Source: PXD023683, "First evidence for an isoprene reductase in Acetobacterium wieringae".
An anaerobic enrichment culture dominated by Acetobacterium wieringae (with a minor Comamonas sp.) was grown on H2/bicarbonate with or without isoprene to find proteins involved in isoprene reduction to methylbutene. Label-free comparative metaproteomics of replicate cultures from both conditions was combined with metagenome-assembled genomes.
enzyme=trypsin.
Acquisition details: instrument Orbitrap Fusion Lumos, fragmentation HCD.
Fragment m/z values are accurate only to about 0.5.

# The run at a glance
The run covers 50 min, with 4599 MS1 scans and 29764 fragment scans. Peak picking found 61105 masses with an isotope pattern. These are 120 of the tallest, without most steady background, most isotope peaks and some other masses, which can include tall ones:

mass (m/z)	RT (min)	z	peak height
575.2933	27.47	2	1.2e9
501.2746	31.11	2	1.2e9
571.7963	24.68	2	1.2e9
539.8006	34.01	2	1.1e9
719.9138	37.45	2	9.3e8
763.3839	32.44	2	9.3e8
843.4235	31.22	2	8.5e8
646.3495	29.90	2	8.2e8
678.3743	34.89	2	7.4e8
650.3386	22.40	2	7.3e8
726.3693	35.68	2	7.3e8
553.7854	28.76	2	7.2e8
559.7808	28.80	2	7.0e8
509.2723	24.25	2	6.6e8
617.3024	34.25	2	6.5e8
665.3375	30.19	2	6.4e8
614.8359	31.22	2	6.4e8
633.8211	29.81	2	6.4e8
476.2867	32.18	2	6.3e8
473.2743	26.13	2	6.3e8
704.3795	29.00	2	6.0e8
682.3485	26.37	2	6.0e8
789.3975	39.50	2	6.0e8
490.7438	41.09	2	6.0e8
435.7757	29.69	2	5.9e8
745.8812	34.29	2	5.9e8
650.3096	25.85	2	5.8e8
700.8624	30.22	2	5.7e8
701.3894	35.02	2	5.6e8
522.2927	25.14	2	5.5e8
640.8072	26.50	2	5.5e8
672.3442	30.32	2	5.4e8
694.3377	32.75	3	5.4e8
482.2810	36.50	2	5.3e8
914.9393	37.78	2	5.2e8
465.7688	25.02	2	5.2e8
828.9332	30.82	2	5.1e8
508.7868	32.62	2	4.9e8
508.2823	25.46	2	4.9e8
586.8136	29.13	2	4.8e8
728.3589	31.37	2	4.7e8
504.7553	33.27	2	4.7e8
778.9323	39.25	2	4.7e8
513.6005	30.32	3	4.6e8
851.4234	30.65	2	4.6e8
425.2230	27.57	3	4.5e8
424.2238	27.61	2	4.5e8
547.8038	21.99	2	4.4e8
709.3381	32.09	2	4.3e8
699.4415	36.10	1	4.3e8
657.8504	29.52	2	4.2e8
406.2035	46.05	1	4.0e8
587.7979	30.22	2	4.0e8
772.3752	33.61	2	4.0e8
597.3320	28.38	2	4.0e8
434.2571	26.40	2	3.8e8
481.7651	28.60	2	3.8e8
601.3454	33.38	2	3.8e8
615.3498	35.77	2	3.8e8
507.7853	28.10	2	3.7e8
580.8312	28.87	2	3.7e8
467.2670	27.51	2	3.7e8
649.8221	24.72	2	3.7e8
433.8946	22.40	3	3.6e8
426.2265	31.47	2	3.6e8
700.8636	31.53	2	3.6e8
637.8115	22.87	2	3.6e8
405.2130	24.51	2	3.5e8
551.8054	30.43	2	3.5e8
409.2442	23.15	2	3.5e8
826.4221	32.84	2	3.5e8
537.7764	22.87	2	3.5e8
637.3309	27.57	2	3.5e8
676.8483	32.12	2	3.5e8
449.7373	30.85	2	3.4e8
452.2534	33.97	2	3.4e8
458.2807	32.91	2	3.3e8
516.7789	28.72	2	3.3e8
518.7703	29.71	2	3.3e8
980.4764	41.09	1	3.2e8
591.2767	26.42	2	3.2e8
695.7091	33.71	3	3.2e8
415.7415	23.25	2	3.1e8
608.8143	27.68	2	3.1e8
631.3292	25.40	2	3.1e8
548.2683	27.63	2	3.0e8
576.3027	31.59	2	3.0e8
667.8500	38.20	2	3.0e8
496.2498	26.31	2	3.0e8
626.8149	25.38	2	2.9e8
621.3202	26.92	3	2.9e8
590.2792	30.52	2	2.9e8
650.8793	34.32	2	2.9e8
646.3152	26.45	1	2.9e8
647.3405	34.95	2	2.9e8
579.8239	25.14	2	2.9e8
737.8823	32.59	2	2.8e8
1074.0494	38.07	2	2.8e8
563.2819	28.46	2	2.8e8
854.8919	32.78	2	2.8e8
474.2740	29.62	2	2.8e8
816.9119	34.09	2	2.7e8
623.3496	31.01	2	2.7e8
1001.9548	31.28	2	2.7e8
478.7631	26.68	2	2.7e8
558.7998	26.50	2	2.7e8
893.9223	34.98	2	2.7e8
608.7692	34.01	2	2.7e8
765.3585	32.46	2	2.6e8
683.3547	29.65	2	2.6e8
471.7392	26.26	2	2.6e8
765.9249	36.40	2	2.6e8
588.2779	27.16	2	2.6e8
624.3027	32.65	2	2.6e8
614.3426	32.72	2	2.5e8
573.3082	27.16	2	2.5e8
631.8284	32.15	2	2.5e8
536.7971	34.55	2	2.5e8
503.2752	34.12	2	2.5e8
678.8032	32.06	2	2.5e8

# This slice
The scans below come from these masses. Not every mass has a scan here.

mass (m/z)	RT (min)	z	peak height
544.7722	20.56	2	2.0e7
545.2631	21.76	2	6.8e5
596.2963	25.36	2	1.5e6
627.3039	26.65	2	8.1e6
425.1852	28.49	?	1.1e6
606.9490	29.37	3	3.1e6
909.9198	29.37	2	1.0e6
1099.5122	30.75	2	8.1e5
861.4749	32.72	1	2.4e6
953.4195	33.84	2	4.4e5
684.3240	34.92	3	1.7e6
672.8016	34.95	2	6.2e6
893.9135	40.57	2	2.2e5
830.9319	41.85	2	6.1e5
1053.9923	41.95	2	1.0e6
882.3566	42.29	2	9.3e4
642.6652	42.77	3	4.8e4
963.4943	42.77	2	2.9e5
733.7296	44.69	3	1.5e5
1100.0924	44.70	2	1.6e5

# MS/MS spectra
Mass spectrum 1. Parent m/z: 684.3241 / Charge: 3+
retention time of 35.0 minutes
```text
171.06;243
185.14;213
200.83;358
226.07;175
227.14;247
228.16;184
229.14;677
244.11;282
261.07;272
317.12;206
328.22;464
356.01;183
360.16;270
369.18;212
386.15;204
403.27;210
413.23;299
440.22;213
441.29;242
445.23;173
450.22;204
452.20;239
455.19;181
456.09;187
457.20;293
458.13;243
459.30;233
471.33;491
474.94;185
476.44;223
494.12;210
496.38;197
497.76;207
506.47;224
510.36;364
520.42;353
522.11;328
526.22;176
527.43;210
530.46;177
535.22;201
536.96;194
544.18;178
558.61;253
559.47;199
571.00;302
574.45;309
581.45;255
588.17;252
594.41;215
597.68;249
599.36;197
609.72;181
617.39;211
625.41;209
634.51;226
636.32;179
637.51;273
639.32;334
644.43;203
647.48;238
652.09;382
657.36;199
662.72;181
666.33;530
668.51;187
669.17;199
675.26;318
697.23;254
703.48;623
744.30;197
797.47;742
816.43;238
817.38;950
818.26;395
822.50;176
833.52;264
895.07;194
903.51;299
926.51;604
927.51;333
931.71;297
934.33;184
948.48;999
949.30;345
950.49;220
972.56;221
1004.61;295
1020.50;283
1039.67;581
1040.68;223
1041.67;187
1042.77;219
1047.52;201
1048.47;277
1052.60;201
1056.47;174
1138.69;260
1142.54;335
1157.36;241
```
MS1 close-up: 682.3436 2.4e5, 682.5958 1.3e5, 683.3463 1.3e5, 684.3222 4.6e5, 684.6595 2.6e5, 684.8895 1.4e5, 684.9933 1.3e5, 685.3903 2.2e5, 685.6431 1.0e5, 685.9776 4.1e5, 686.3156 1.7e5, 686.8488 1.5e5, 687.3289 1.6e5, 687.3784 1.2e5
Fragment ions:
| m/z | ion |
|---|---|
| 360.16 | y3 +VNK |
| 574.45 | y5 +DV |
| 703.48 | y6 +E |
| 816.43 | y7 +I |
| 903.51 | y8 +S |
| 1004.61 | y9 +T |
| 817.38 | b7 |
| 948.48 | b8 +M |
| 474.94 | b8++ |
| 1047.52 | b9 +V |
| 675.26 | y12++ or b12++ |
| 818.26 | b7 isotope |
| 949.30 | b8 isotope |
Proposed peptide: AEERSEDMVTSIEDVVNK (99%)

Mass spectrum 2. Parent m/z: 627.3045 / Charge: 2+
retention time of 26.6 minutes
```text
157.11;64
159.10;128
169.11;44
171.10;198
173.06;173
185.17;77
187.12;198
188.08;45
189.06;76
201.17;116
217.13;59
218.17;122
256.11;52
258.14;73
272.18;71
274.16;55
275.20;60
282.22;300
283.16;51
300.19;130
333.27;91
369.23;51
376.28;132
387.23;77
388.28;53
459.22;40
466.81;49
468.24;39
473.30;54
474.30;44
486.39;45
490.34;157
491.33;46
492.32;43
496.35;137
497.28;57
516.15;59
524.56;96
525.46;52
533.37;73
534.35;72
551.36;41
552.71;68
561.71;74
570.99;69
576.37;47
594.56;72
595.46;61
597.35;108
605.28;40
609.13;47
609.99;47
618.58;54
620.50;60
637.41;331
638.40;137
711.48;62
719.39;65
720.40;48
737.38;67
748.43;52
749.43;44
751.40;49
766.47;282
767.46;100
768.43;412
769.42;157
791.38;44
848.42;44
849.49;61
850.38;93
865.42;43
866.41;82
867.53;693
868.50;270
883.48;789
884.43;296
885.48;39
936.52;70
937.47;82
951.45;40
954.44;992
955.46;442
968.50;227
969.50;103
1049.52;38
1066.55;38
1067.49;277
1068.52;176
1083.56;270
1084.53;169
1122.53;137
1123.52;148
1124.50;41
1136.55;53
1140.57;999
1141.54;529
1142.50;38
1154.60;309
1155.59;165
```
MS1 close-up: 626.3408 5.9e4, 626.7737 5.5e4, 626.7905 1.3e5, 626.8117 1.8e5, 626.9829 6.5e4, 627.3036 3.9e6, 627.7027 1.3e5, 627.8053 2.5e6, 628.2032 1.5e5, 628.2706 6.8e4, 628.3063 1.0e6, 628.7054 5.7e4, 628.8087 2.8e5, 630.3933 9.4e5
Fragment ions:
| m/z | ion |
|---|---|
| 218.17 | y2 +AK |
| 333.27 | y3 +D |
| 496.35 | y4 +Y |
| 597.35 | y5 +T |
| 768.43 | y7 +GN |
| 883.48 | y8 +D |
| 954.44 | y9 +A |
| 1067.49 | y10 +L |
| 1154.60 | y11 +S |
| 187.12 | b2 +VS |
| 300.19 | b3 +L |
| 486.39 | b5 +AD |
| 201.17 | y2-NH3 |
| 751.40 | y7-NH3 |
| 865.42 | y8-H2O |
| 866.41 | y8-NH3 |
| 936.52 | y9-H2O |
| 937.47 | y9-NH3 |
| 1049.52 | y10-H2O |
| 1136.55 | y11-H2O |
| 169.11 | b2-H2O |
| 282.22 | b3-H2O |
| 468.24 | b5-H2O |
| 159.10 | a2 |
| 272.18 | a3 |
| 497.28 | y4 isotope |
| 769.42 | y7 isotope |
| 884.43 | y8 isotope |
| 955.46 | y9 isotope |
| 1068.52 | y10 isotope |
| 1155.59 | y11 isotope |
Proposed peptide: VSLADGNTYDAK (99%)

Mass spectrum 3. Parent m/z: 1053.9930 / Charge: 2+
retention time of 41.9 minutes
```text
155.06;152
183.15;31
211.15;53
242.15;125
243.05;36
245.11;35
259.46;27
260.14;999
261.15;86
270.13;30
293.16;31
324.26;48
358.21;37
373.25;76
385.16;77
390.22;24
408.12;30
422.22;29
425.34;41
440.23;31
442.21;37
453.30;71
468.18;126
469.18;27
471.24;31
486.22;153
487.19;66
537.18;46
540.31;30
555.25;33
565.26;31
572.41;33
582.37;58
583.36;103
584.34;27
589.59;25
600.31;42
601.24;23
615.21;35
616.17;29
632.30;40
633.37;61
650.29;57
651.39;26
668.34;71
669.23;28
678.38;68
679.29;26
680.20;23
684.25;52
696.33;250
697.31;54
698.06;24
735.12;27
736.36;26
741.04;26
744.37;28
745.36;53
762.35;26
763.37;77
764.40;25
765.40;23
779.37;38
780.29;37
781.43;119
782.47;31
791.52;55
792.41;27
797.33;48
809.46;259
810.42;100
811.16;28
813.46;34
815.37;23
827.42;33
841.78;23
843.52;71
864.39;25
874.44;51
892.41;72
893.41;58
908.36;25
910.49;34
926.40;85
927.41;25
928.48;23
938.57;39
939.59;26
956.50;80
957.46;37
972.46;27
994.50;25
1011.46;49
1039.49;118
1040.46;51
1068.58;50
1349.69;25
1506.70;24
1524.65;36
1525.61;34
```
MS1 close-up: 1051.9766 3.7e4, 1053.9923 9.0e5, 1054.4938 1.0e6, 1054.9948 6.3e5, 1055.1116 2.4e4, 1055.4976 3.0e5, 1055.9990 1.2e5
Fragment ions:
| m/z | ion |
|---|---|
| 260.14 | y3 +PGS |
| 373.25 | y4 +I |
| 486.22 | y5 +I |
| 583.36 | y6 +P |
| 1068.58 | y11 |
| 471.24 | b4 |
| 600.31 | b5 +E |
| 763.37 | b6 +Y |
| 892.41 | b7 +E |
| 1039.49 | b8 +F |
| 1524.65 | b13 |
| 242.15 | y3-H2O |
| 468.18 | y5-H2O |
| 781.43 | y8-H2O |
| 453.30 | b4-H2O |
| 582.37 | b5-H2O |
| 745.36 | b6-H2O |
| 874.44 | b7-H2O |
| 1506.70 | b13-H2O |
| 864.39 | a7 |
| 1011.46 | a8 |
| 469.18 | y5-H2O isotope |
| 487.19 | y5 isotope |
| 584.34 | y6 isotope |
| 764.40 | b6 isotope |
| 782.47 | y8-H2O isotope |
| 1040.46 | b8 isotope |
| 1525.61 | b13 isotope |
Proposed peptide: ELLDEYEFPGDDTPIIPGS (99%)

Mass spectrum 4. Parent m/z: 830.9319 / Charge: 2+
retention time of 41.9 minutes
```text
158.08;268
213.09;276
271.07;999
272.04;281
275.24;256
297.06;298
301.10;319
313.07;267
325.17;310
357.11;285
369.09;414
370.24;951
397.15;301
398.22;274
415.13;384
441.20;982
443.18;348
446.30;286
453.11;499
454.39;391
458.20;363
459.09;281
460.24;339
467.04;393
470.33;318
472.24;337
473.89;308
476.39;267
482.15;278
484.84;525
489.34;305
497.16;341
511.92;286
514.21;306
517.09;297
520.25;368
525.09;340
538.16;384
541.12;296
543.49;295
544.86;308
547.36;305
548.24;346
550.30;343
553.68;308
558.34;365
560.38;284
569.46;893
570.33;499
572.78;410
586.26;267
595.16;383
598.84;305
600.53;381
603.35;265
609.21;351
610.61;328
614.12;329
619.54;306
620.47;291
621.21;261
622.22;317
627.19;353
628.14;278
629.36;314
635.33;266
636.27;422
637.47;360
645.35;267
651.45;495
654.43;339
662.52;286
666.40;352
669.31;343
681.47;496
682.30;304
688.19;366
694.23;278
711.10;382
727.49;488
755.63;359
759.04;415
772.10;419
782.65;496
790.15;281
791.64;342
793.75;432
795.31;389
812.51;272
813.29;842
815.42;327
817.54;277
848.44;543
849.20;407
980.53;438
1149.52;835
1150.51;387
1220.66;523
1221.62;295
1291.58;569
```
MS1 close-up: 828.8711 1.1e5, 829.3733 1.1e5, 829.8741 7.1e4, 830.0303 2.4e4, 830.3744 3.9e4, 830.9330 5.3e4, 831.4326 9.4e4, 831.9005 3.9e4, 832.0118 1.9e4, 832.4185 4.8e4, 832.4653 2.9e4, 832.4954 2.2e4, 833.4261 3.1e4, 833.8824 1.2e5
Fragment ions:
| m/z | ion |
|---|---|
| 460.24 | y4 |
| 848.44 | y8 |
| 1149.52 | y11 +GIM |
| 1220.66 | y12 +A |
| 1291.58 | y13 +A |
| 158.08 | b1 +[+43.0058]-N |
| 271.07 | b2 +I |
| 370.24 | b3 +V |
| 441.20 | b4 +A |
| 1150.51 | y11 isotope |
| 1221.62 | y12 isotope |
Proposed peptide: [+43.0058]-NIVAAGIMTDATLAEK (90%)

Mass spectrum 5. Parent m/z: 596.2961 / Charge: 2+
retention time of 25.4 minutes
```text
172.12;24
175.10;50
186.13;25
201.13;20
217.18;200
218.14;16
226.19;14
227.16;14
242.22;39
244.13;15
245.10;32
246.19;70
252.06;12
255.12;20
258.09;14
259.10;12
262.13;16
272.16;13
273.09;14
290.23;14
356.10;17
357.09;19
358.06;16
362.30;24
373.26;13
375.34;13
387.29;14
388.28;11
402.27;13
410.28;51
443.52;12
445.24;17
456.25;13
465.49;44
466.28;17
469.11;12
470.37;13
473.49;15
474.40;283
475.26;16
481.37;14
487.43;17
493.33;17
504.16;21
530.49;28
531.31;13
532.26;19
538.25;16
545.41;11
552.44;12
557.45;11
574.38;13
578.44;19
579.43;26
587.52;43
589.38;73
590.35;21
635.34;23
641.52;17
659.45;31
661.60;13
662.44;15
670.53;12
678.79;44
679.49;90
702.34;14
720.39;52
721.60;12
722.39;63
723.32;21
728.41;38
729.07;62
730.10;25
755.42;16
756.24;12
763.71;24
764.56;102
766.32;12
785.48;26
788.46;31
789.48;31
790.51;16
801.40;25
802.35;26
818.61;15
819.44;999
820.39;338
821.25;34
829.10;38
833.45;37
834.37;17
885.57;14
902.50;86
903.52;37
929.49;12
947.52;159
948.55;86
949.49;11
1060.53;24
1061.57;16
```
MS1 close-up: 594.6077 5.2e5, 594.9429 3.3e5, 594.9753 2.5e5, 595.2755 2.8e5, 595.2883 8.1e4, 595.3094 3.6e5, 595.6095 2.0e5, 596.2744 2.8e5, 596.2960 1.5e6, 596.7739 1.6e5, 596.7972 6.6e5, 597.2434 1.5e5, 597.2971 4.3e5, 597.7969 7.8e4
Fragment ions:
| m/z | ion |
|---|---|
| 175.10 | y1 +R |
| 246.19 | y2 +A |
| 504.16 | y4 +EE |
| 635.34 | y5 +M |
| 722.39 | y6 +S |
| 819.44 | y7 +P |
| 410.28 | y7++ |
| 947.52 | y8 +K |
| 474.40 | y8++ |
| 1060.53 | y9 +I |
| 245.10 | b2 +MI |
| 801.40 | y7-H2O |
| 802.35 | y7-NH3 |
| 217.18 | a2 |
| 789.48 | a7 |
| 587.52 | p-H2O++ |
| 723.32 | y6 isotope |
| 820.39 | y7 isotope |
| 948.55 | y8 isotope |
| 1061.57 | y9 isotope |
Proposed peptide: MIKPSMEEAR (99%)

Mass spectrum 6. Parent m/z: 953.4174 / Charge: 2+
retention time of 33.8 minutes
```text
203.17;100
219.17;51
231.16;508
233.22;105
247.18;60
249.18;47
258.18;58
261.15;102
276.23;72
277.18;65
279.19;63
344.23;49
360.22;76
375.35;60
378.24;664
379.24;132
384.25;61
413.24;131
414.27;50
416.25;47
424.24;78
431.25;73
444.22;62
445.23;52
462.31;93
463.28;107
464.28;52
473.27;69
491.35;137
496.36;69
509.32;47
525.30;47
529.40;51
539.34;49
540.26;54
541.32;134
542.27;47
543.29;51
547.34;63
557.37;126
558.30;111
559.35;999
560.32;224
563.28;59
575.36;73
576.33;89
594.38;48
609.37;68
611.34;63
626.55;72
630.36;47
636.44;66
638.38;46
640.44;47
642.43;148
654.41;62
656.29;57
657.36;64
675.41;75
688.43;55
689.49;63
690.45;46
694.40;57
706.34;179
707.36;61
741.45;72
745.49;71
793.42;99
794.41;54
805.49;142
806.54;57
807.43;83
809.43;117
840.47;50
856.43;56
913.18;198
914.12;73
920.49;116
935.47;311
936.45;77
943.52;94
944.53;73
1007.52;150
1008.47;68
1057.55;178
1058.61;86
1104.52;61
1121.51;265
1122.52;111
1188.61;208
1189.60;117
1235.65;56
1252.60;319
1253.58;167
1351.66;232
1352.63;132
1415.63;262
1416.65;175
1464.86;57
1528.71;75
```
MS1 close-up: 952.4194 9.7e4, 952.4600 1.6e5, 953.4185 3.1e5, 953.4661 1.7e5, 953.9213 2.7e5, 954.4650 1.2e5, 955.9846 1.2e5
Fragment ions:
| m/z | ion |
|---|---|
| 276.23 | y2 +EK |
| 462.31 | y4 +GE |
| 559.35 | y5 +P |
| 706.34 | y6 +M[+15.9949] |
| 805.49 | y7 +V |
| 920.49 | y8 +D |
| 1007.52 | y9 +S |
| 1121.51 | y10 +N |
| 1252.60 | y11 +M |
| 1415.63 | y12 +Y |
| 1528.71 | y13 +L |
| 231.16 | b2 +TE |
| 378.24 | b3 +F |
| 491.35 | b4 +L |
| 654.41 | b5 +Y |
| 258.18 | y2-H2O |
| 444.22 | y4-H2O |
| 541.32 | y5-H2O |
| 688.43 | y6-H2O |
| 1104.52 | y10-NH3 |
| 1235.65 | y11-NH3 |
| 360.22 | b3-H2O |
| 473.27 | b4-H2O |
| 636.44 | b5-H2O |
| 203.17 | a2 |
| 463.28 | a4 |
| 379.24 | b3 isotope |
| 560.32 | y5 isotope |
| 707.36 | y6 isotope |
| 806.54 | y7 isotope |
| 1008.47 | y9 isotope |
| 1122.52 | y10 isotope |
| 1253.58 | y11 isotope |
| 1416.65 | y12 isotope |
Proposed peptide: TEFLYMNSDVM[+15.9949]PGEEK (99%)

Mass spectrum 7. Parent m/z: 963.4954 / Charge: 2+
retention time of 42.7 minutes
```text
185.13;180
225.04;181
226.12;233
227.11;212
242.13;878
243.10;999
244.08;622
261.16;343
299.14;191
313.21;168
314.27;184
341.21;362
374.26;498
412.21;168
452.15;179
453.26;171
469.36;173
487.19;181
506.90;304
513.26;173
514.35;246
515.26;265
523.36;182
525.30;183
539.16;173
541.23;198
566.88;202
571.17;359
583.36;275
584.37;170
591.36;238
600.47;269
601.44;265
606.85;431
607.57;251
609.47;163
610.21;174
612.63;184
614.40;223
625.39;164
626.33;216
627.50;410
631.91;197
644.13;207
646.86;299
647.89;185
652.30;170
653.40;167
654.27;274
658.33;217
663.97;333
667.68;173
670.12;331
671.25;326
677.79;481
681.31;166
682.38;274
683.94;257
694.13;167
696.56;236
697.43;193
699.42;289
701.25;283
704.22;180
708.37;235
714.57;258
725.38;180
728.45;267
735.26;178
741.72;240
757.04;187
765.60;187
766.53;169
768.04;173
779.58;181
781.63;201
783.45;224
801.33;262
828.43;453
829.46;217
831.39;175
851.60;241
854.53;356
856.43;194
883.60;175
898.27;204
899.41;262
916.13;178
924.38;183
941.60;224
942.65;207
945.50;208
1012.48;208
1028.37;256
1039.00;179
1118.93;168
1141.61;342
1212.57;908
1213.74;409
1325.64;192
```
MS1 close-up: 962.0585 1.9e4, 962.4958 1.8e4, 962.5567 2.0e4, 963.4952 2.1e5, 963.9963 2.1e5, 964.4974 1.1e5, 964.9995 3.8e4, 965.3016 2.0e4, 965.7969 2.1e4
Fragment ions:
| m/z | ion |
|---|---|
| 261.16 | y2 +QN |
| 374.26 | y3 +L |
| 714.57 | y6 +IQV |
| 185.13 | b2 +IA |
| 299.14 | b3 +N |
| 699.42 | b7 |
| 828.43 | b8 +E |
| 941.60 | b9 +L |
| 1012.48 | b10 +A |
| 1141.61 | b11 +E |
| 1212.57 | b12 +A |
| 1325.64 | b13 +I |
| 243.10 | y2-H2O |
| 681.31 | b7-H2O |
| 682.38 | b7-NH3 |
| 583.36 | y5-H2O or b6-NH3 |
| 829.46 | b8 isotope |
| 1213.74 | b12 isotope |
Proposed peptide: IANGEDVELAEAIQVLQN (98%)

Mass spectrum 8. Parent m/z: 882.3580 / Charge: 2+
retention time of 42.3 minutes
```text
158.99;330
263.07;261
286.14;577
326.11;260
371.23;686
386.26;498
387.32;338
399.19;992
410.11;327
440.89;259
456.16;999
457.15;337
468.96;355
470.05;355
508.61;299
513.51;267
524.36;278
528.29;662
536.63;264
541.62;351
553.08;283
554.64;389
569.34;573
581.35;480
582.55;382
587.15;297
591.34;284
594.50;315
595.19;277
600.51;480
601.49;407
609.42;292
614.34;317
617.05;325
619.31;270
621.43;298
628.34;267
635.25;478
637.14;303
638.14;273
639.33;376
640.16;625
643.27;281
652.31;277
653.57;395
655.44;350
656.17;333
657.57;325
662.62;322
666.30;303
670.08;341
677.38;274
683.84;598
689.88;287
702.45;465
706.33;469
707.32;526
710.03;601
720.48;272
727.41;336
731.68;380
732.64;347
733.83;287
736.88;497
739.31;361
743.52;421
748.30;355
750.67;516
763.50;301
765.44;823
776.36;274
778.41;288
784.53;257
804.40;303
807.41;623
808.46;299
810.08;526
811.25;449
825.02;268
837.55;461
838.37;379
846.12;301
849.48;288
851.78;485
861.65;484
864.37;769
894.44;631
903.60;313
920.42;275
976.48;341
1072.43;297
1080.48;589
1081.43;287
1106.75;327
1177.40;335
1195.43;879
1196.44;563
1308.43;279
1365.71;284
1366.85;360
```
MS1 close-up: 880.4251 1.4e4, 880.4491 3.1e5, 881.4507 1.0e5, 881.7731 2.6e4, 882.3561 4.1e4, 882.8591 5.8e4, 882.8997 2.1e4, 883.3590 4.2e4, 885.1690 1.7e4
Fragment ions: -
Proposed peptide: unassigned

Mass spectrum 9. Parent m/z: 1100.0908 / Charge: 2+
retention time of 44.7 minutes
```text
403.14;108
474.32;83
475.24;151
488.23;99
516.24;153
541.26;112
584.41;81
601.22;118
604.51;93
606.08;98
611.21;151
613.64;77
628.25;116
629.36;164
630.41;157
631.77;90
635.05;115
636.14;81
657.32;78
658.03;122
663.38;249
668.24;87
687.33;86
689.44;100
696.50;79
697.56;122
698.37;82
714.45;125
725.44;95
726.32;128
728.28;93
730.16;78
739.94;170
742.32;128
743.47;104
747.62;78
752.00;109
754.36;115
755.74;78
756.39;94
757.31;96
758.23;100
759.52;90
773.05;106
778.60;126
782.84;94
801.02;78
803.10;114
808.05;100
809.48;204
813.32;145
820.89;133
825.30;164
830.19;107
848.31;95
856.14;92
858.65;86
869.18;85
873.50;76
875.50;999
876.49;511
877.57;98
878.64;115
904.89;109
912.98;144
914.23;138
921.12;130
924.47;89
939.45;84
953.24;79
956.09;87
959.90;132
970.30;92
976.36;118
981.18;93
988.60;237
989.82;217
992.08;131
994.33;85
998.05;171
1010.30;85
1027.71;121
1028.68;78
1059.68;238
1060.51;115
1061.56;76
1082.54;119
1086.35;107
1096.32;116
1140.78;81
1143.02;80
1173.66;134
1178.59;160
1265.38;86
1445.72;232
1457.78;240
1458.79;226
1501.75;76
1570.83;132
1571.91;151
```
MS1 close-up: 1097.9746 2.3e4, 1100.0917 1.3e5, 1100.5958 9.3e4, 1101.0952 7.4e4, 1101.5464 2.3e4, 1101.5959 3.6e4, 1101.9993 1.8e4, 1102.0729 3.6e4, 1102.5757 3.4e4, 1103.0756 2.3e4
Fragment ions:
| m/z | ion |
|---|---|
| 663.38 | y6 |
| 875.50 | y8 +PD |
| 988.60 | y9 +I |
| 1059.68 | y10 +A |
| 1457.78 | y14 |
| 1570.83 | y15 +L |
| 403.14 | b4 |
| 516.24 | b5 +L |
| 629.36 | b6 +L |
| 742.32 | b7 +L |
| 488.23 | a5 |
| 714.45 | a7 |
| 876.49 | y8 isotope |
| 1060.51 | y10 isotope |
| 1458.79 | y14 isotope |
| 1571.91 | y15 isotope |
Proposed peptide: TGDELLLGDLLAIPDSQISTK (99%)

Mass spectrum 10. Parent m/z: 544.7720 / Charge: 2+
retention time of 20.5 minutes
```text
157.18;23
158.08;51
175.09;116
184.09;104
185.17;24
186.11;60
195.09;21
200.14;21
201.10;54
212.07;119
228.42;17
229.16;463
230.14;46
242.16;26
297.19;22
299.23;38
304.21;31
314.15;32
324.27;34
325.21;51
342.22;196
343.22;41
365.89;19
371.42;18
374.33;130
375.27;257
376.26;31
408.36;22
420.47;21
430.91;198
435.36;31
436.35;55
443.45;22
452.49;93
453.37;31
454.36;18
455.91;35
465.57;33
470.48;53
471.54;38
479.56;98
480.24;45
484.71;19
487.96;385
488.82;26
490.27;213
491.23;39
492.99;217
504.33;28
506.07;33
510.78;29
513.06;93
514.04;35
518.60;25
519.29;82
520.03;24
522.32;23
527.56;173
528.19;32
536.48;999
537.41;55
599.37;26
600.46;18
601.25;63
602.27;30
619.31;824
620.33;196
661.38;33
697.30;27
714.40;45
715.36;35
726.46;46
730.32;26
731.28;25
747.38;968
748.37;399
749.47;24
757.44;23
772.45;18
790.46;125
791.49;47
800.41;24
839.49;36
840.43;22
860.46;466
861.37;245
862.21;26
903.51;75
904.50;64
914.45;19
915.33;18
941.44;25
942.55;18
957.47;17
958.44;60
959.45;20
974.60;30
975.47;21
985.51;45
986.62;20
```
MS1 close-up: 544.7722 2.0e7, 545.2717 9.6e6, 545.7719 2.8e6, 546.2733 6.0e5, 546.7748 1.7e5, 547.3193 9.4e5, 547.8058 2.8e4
Fragment ions:
| m/z | ion |
|---|---|
| 175.09 | y1 +R |
| 304.21 | y2 +E |
| 375.27 | y3 +A |
| 490.27 | y4 +D |
| 619.31 | y5 +E |
| 747.38 | y6 +K |
| 374.33 | y6++ |
| 860.46 | y7 +L |
| 430.91 | y7++ |
| 974.60 | y8 +N |
| 487.96 | y8++ |
| 229.16 | b2 +NN |
| 342.22 | b3 +L |
| 599.37 | b5 +KE |
| 714.40 | b6 +D |
| 914.45 | b8 +AE |
| 157.18 | y1-H2O |
| 601.25 | y5-H2O |
| 212.07 | b2-NH3 |
| 324.27 | b3-H2O |
| 325.21 | b3-NH3 |
| 697.30 | b6-NH3 |
| 201.10 | a2 |
| 314.15 | a3 |
| 757.44 | a7 |
| 376.26 | y3 isotope |
| 491.23 | y4 isotope |
| 620.33 | y5 isotope |
| 748.37 | y6 isotope |
| 861.37 | y7 isotope |
| 975.47 | y8 isotope |
Proposed peptide: NNLKEDAER (99%)

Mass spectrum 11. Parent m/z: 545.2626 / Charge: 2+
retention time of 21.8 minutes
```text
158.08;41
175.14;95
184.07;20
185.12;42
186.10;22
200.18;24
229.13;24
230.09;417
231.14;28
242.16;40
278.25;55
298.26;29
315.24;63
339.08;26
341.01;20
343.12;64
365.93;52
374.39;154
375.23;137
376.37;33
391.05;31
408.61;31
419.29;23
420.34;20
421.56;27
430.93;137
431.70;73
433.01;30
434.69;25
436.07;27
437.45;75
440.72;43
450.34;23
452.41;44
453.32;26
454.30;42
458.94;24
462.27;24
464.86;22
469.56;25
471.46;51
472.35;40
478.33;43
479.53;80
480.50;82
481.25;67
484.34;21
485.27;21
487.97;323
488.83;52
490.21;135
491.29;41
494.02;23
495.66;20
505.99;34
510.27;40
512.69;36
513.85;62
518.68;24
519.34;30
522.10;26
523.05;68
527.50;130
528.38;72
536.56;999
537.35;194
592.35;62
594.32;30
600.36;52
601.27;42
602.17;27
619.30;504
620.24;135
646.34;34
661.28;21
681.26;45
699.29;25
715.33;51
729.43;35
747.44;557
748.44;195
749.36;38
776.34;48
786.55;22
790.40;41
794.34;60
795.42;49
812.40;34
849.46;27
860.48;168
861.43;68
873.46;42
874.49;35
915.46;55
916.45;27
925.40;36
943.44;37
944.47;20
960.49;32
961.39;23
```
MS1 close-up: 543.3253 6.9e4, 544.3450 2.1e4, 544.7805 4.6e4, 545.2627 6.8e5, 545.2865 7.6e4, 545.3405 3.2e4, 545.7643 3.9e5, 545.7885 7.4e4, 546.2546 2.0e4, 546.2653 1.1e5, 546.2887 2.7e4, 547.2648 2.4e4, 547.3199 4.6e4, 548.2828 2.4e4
Against scan 10, the neutral mass is about 0.98 Da heavier. The peaks in common include scan 10's y3, y4, y5, y6, y6++, y7, y7++ and y8++.
Fragment ions:
| m/z | ion |
|---|---|
| 175.14 | y1 +R |
| 375.23 | y3 +AE |
| 490.21 | y4 +D |
| 619.30 | y5 +E |
| 747.44 | y6 +K |
| 374.39 | y6++ |
| 860.48 | y7 +L |
| 430.93 | y7++ |
| 487.97 | y8++ +N |
| 230.09 | b2 +N[+0.9840]N |
| 343.12 | b3 +L |
| 600.36 | b5 +KE |
| 715.33 | b6 +D |
| 915.46 | b8 +AE |
| 158.08 | y1-NH3 |
| 454.30 | b4-NH3 |
| 315.24 | a3 |
| 536.56 | p-H2O++ |
| 376.37 | y3 isotope |
| 491.29 | y4 isotope |
| 620.24 | y5 isotope |
| 748.44 | y6 isotope |
| 861.43 | y7 isotope |
| 916.45 | b8 isotope |
Proposed peptide: N[+0.9840]NLKEDAER (75%); alternatively NN[+0.9840]LKEDAER (20%)
Localization is not certain.

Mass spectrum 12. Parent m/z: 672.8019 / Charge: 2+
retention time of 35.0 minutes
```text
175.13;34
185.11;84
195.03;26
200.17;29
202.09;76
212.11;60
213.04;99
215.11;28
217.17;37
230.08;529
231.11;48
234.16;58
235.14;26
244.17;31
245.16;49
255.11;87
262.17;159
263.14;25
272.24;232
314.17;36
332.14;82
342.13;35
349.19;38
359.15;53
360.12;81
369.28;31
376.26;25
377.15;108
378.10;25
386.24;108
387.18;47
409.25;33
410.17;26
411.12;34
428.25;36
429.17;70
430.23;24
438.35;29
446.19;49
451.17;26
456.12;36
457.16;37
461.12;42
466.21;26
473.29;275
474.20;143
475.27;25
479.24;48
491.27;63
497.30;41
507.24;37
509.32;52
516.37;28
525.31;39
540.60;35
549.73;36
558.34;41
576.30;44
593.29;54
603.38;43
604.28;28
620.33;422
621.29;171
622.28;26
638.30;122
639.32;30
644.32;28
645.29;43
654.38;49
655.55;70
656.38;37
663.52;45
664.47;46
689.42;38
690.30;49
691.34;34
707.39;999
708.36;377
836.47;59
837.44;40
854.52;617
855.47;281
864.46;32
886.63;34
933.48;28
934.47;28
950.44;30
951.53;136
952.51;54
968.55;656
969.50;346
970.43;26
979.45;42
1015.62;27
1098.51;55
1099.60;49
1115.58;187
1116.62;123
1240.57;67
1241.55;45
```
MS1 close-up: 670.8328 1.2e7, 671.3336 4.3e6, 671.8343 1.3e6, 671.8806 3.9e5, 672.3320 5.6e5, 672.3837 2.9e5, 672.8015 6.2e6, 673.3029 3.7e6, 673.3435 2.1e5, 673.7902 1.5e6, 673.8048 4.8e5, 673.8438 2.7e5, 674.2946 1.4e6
Fragment ions:
| m/z | ion |
|---|---|
| 175.13 | y1 +R |
| 272.24 | y2 +P |
| 386.24 | y3 +N |
| 473.29 | y4 +S |
| 620.33 | y5 +F |
| 707.39 | y6 +S |
| 854.52 | y7 +F |
| 968.55 | y8 +N |
| 1115.58 | y9 +F |
| 230.08 | b2 +DN |
| 377.15 | b3 +F |
| 491.27 | b4 +N |
| 638.30 | b5 +F |
| 255.11 | y2-NH3 |
| 369.28 | y3-NH3 |
| 603.38 | y5-NH3 |
| 689.42 | y6-H2O |
| 836.47 | y7-H2O |
| 950.44 | y8-H2O |
| 951.53 | y8-NH3 |
| 1098.51 | y9-NH3 |
| 212.11 | b2-H2O |
| 213.04 | b2-NH3 |
| 359.15 | b3-H2O |
| 360.12 | b3-NH3 |
| 202.09 | a2 |
| 349.19 | a3 |
| 378.10 | b3 isotope |
| 639.32 | b5 isotope |
| 708.36 | y6 isotope |
| 855.47 | y7 isotope |
| 952.51 | y8-NH3 isotope |
| 969.50 | y8 isotope |
| 1116.62 | y9 isotope |
Proposed peptide: DNFNFSFSNPR (99%)

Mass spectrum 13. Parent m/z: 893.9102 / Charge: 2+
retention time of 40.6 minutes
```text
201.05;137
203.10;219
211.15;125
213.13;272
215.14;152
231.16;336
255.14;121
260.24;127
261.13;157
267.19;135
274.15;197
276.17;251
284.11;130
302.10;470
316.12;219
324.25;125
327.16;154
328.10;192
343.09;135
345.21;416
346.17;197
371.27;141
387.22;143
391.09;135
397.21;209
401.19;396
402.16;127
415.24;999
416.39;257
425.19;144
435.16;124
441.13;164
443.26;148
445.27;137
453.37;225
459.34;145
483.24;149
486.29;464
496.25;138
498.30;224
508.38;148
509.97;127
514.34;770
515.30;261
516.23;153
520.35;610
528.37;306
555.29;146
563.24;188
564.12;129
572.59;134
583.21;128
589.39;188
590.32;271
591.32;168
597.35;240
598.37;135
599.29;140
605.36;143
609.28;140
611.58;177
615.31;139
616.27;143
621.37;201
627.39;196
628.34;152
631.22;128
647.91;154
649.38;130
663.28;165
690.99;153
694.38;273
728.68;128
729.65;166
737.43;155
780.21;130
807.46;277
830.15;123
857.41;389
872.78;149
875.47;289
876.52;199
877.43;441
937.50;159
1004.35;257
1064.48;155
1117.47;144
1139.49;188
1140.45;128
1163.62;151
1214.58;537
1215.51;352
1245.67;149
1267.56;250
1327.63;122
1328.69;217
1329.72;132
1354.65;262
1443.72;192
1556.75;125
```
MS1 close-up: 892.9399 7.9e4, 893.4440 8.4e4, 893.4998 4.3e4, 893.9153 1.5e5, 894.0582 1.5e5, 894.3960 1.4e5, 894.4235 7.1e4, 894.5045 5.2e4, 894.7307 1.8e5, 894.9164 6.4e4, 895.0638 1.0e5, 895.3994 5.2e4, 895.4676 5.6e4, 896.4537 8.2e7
Fragment ions:
| m/z | ion |
|---|---|
| 276.17 | y2 +TR |
| 391.09 | y3 +D |
| 563.24 | y5 +GD |
| 694.38 | y6 +M |
| 857.41 | y7 +Y |
| 1004.35 | y8 +F |
| 1117.47 | y9 +L |
| 1214.58 | y10 +P |
| 1328.69 | y11 +N |
| 1443.72 | y12 +D |
| 1556.75 | y13 +I |
| 231.16 | b2 +MV |
| 459.34 | b4 +ID |
| 213.13 | b2-H2O |
| 555.29 | b5-H2O |
| 203.10 | a2 |
| 1215.51 | y10 isotope |
| 1329.72 | y11 isotope |
Proposed peptide: MVIDNPLFYMGDDTR (99%)

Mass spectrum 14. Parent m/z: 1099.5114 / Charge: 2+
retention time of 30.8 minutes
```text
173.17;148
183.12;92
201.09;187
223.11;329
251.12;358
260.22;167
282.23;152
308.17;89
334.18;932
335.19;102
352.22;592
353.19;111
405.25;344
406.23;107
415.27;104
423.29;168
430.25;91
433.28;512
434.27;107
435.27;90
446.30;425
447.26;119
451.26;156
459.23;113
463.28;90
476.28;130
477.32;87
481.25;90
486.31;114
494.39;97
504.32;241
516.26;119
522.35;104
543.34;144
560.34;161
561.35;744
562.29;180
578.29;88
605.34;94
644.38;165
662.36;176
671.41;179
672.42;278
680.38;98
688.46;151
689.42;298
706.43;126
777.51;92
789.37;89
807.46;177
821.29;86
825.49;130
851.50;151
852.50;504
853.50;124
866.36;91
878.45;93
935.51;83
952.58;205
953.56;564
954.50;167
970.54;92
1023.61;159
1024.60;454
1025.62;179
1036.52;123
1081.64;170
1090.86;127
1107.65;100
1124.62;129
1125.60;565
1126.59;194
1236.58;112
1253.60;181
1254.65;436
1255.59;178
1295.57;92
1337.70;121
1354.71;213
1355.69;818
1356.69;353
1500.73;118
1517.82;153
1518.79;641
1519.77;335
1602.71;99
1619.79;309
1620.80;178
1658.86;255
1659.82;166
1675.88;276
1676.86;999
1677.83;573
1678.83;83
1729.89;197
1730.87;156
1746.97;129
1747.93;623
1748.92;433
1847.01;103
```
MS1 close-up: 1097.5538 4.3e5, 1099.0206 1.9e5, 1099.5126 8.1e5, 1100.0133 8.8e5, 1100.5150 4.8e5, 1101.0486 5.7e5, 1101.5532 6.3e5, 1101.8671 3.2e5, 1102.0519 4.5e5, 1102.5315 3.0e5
Fragment ions:
| m/z | ion |
|---|---|
| 260.22 | y2 +IK |
| 446.30 | y4 +GE |
| 561.35 | y5 +N[+0.9840] |
| 689.42 | y6 +Q |
| 852.50 | y7 +Y |
| 953.56 | y8 +T |
| 1024.60 | y9 +A |
| 1125.60 | y10 +T |
| 1254.65 | y11 +E |
| 1355.69 | y12 +T |
| 1518.79 | y13 +Y |
| 1619.79 | y14 +T |
| 1676.86 | y15 +G |
| 1747.93 | y16 +A |
| 1847.01 | y17 +V |
| 251.12 | b2 +SY |
| 352.22 | b3 +T |
| 451.26 | b4 +V |
| 522.35 | b5 +A |
| 680.38 | b7 +GT |
| 543.34 | y5-H2O |
| 671.41 | y6-H2O |
| 672.42 | y6-NH3 |
| 935.51 | y8-H2O |
| 1337.70 | y12-H2O |
| 1500.73 | y13-H2O |
| 1658.86 | y15-H2O |
| 1729.89 | y16-H2O |
| 334.18 | b3-H2O |
| 433.28 | b4-H2O |
| 504.32 | b5-H2O |
| 662.36 | b7-H2O |
| 825.49 | b8-H2O |
| 223.11 | a2 |
| 423.29 | a4 |
| 494.39 | a5 |
| 1090.86 | p-H2O++ |
| 353.19 | b3 isotope |
| 434.27 | b4-H2O isotope |
| 447.26 | y4 isotope |
| 562.29 | y5 isotope |
| 853.50 | y7 isotope |
| 954.50 | y8 isotope |
| 1025.62 | y9 isotope |
| 1126.59 | y10 isotope |
| 1255.59 | y11 isotope |
| 1356.69 | y12 isotope |
| 1519.77 | y13 isotope |
| 1677.83 | y15 isotope |
| 1748.92 | y16 isotope |
Proposed peptide: SYTVAGTYTETATYQN[+0.9840]GEIK (95%)

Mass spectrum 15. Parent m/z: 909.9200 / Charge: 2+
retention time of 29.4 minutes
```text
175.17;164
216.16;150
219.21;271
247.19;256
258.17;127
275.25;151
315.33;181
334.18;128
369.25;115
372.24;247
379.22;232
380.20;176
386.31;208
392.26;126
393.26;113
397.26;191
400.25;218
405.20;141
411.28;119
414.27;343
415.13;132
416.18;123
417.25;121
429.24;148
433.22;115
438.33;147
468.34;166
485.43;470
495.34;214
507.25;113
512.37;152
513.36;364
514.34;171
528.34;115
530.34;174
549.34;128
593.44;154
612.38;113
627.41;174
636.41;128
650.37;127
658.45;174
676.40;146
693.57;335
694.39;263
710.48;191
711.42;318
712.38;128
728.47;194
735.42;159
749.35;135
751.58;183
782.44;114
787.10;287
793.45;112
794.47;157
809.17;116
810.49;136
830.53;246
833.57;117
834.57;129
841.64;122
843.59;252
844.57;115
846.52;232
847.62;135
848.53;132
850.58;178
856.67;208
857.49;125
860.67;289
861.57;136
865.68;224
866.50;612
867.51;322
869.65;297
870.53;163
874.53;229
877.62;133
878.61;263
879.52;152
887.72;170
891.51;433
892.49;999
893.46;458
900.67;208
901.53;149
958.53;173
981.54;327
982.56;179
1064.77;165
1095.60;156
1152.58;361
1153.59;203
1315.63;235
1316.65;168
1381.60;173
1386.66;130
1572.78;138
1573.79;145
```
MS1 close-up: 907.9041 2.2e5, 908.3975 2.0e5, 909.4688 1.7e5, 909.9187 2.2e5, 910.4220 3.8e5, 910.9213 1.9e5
Fragment ions:
| m/z | ion |
|---|---|
| 275.25 | y2 +KK |
| 438.33 | y3 +Y |
| 843.59 | y6 +FEE |
| 958.53 | y7 +D |
| 1095.60 | y8 +H |
| 1152.58 | y9 +G |
| 1315.63 | y10 +Y |
| 658.45 | y10++ |
| 1386.66 | y11 +A |
| 751.58 | y12++ +D |
| 1572.78 | y13 +A |
| 787.10 | y13++ |
| 860.67 | y14++ +F |
| 247.19 | b2 +VF |
| 433.22 | b4 +AD |
| 1381.60 | b12 |
| 549.34 | y4-H2O |
| 219.21 | a2 |
| 405.20 | a4 |
| 844.57 | y6 isotope |
| 1153.59 | y9 isotope |
| 1316.65 | y10 isotope |
| 1573.79 | y13 isotope |
Proposed peptide: VFADAYGHDFEEYKK (99%)

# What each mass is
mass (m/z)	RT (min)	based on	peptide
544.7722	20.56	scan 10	NNLKEDAER
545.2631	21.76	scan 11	N[+0.9840]NLKEDAER (site uncertain)
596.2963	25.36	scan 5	MIKPSMEEAR
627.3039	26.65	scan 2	VSLADGNTYDAK
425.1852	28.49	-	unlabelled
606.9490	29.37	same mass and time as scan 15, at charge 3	VFADAYGHDFEEYKK
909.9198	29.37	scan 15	VFADAYGHDFEEYKK
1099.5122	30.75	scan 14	SYTVAGTYTETATYQN[+0.9840]GEIK
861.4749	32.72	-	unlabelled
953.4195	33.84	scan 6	TEFLYMNSDVM[+15.9949]PGEEK
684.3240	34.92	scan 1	AEERSEDMVTSIEDVVNK
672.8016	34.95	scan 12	DNFNFSFSNPR
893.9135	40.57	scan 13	MVIDNPLFYMGDDTR
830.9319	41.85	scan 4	[+43.0058]-NIVAAGIMTDATLAEK
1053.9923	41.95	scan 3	ELLDEYEFPGDDTPIIPGS
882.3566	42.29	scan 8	unlabelled
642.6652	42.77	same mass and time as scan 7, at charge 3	IANGEDVELAEAIQVLQN
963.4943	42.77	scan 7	IANGEDVELAEAIQVLQN
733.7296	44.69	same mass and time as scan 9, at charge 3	TGDELLLGDLLAIPDSQISTK
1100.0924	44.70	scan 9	TGDELLLGDLLAIPDSQISTK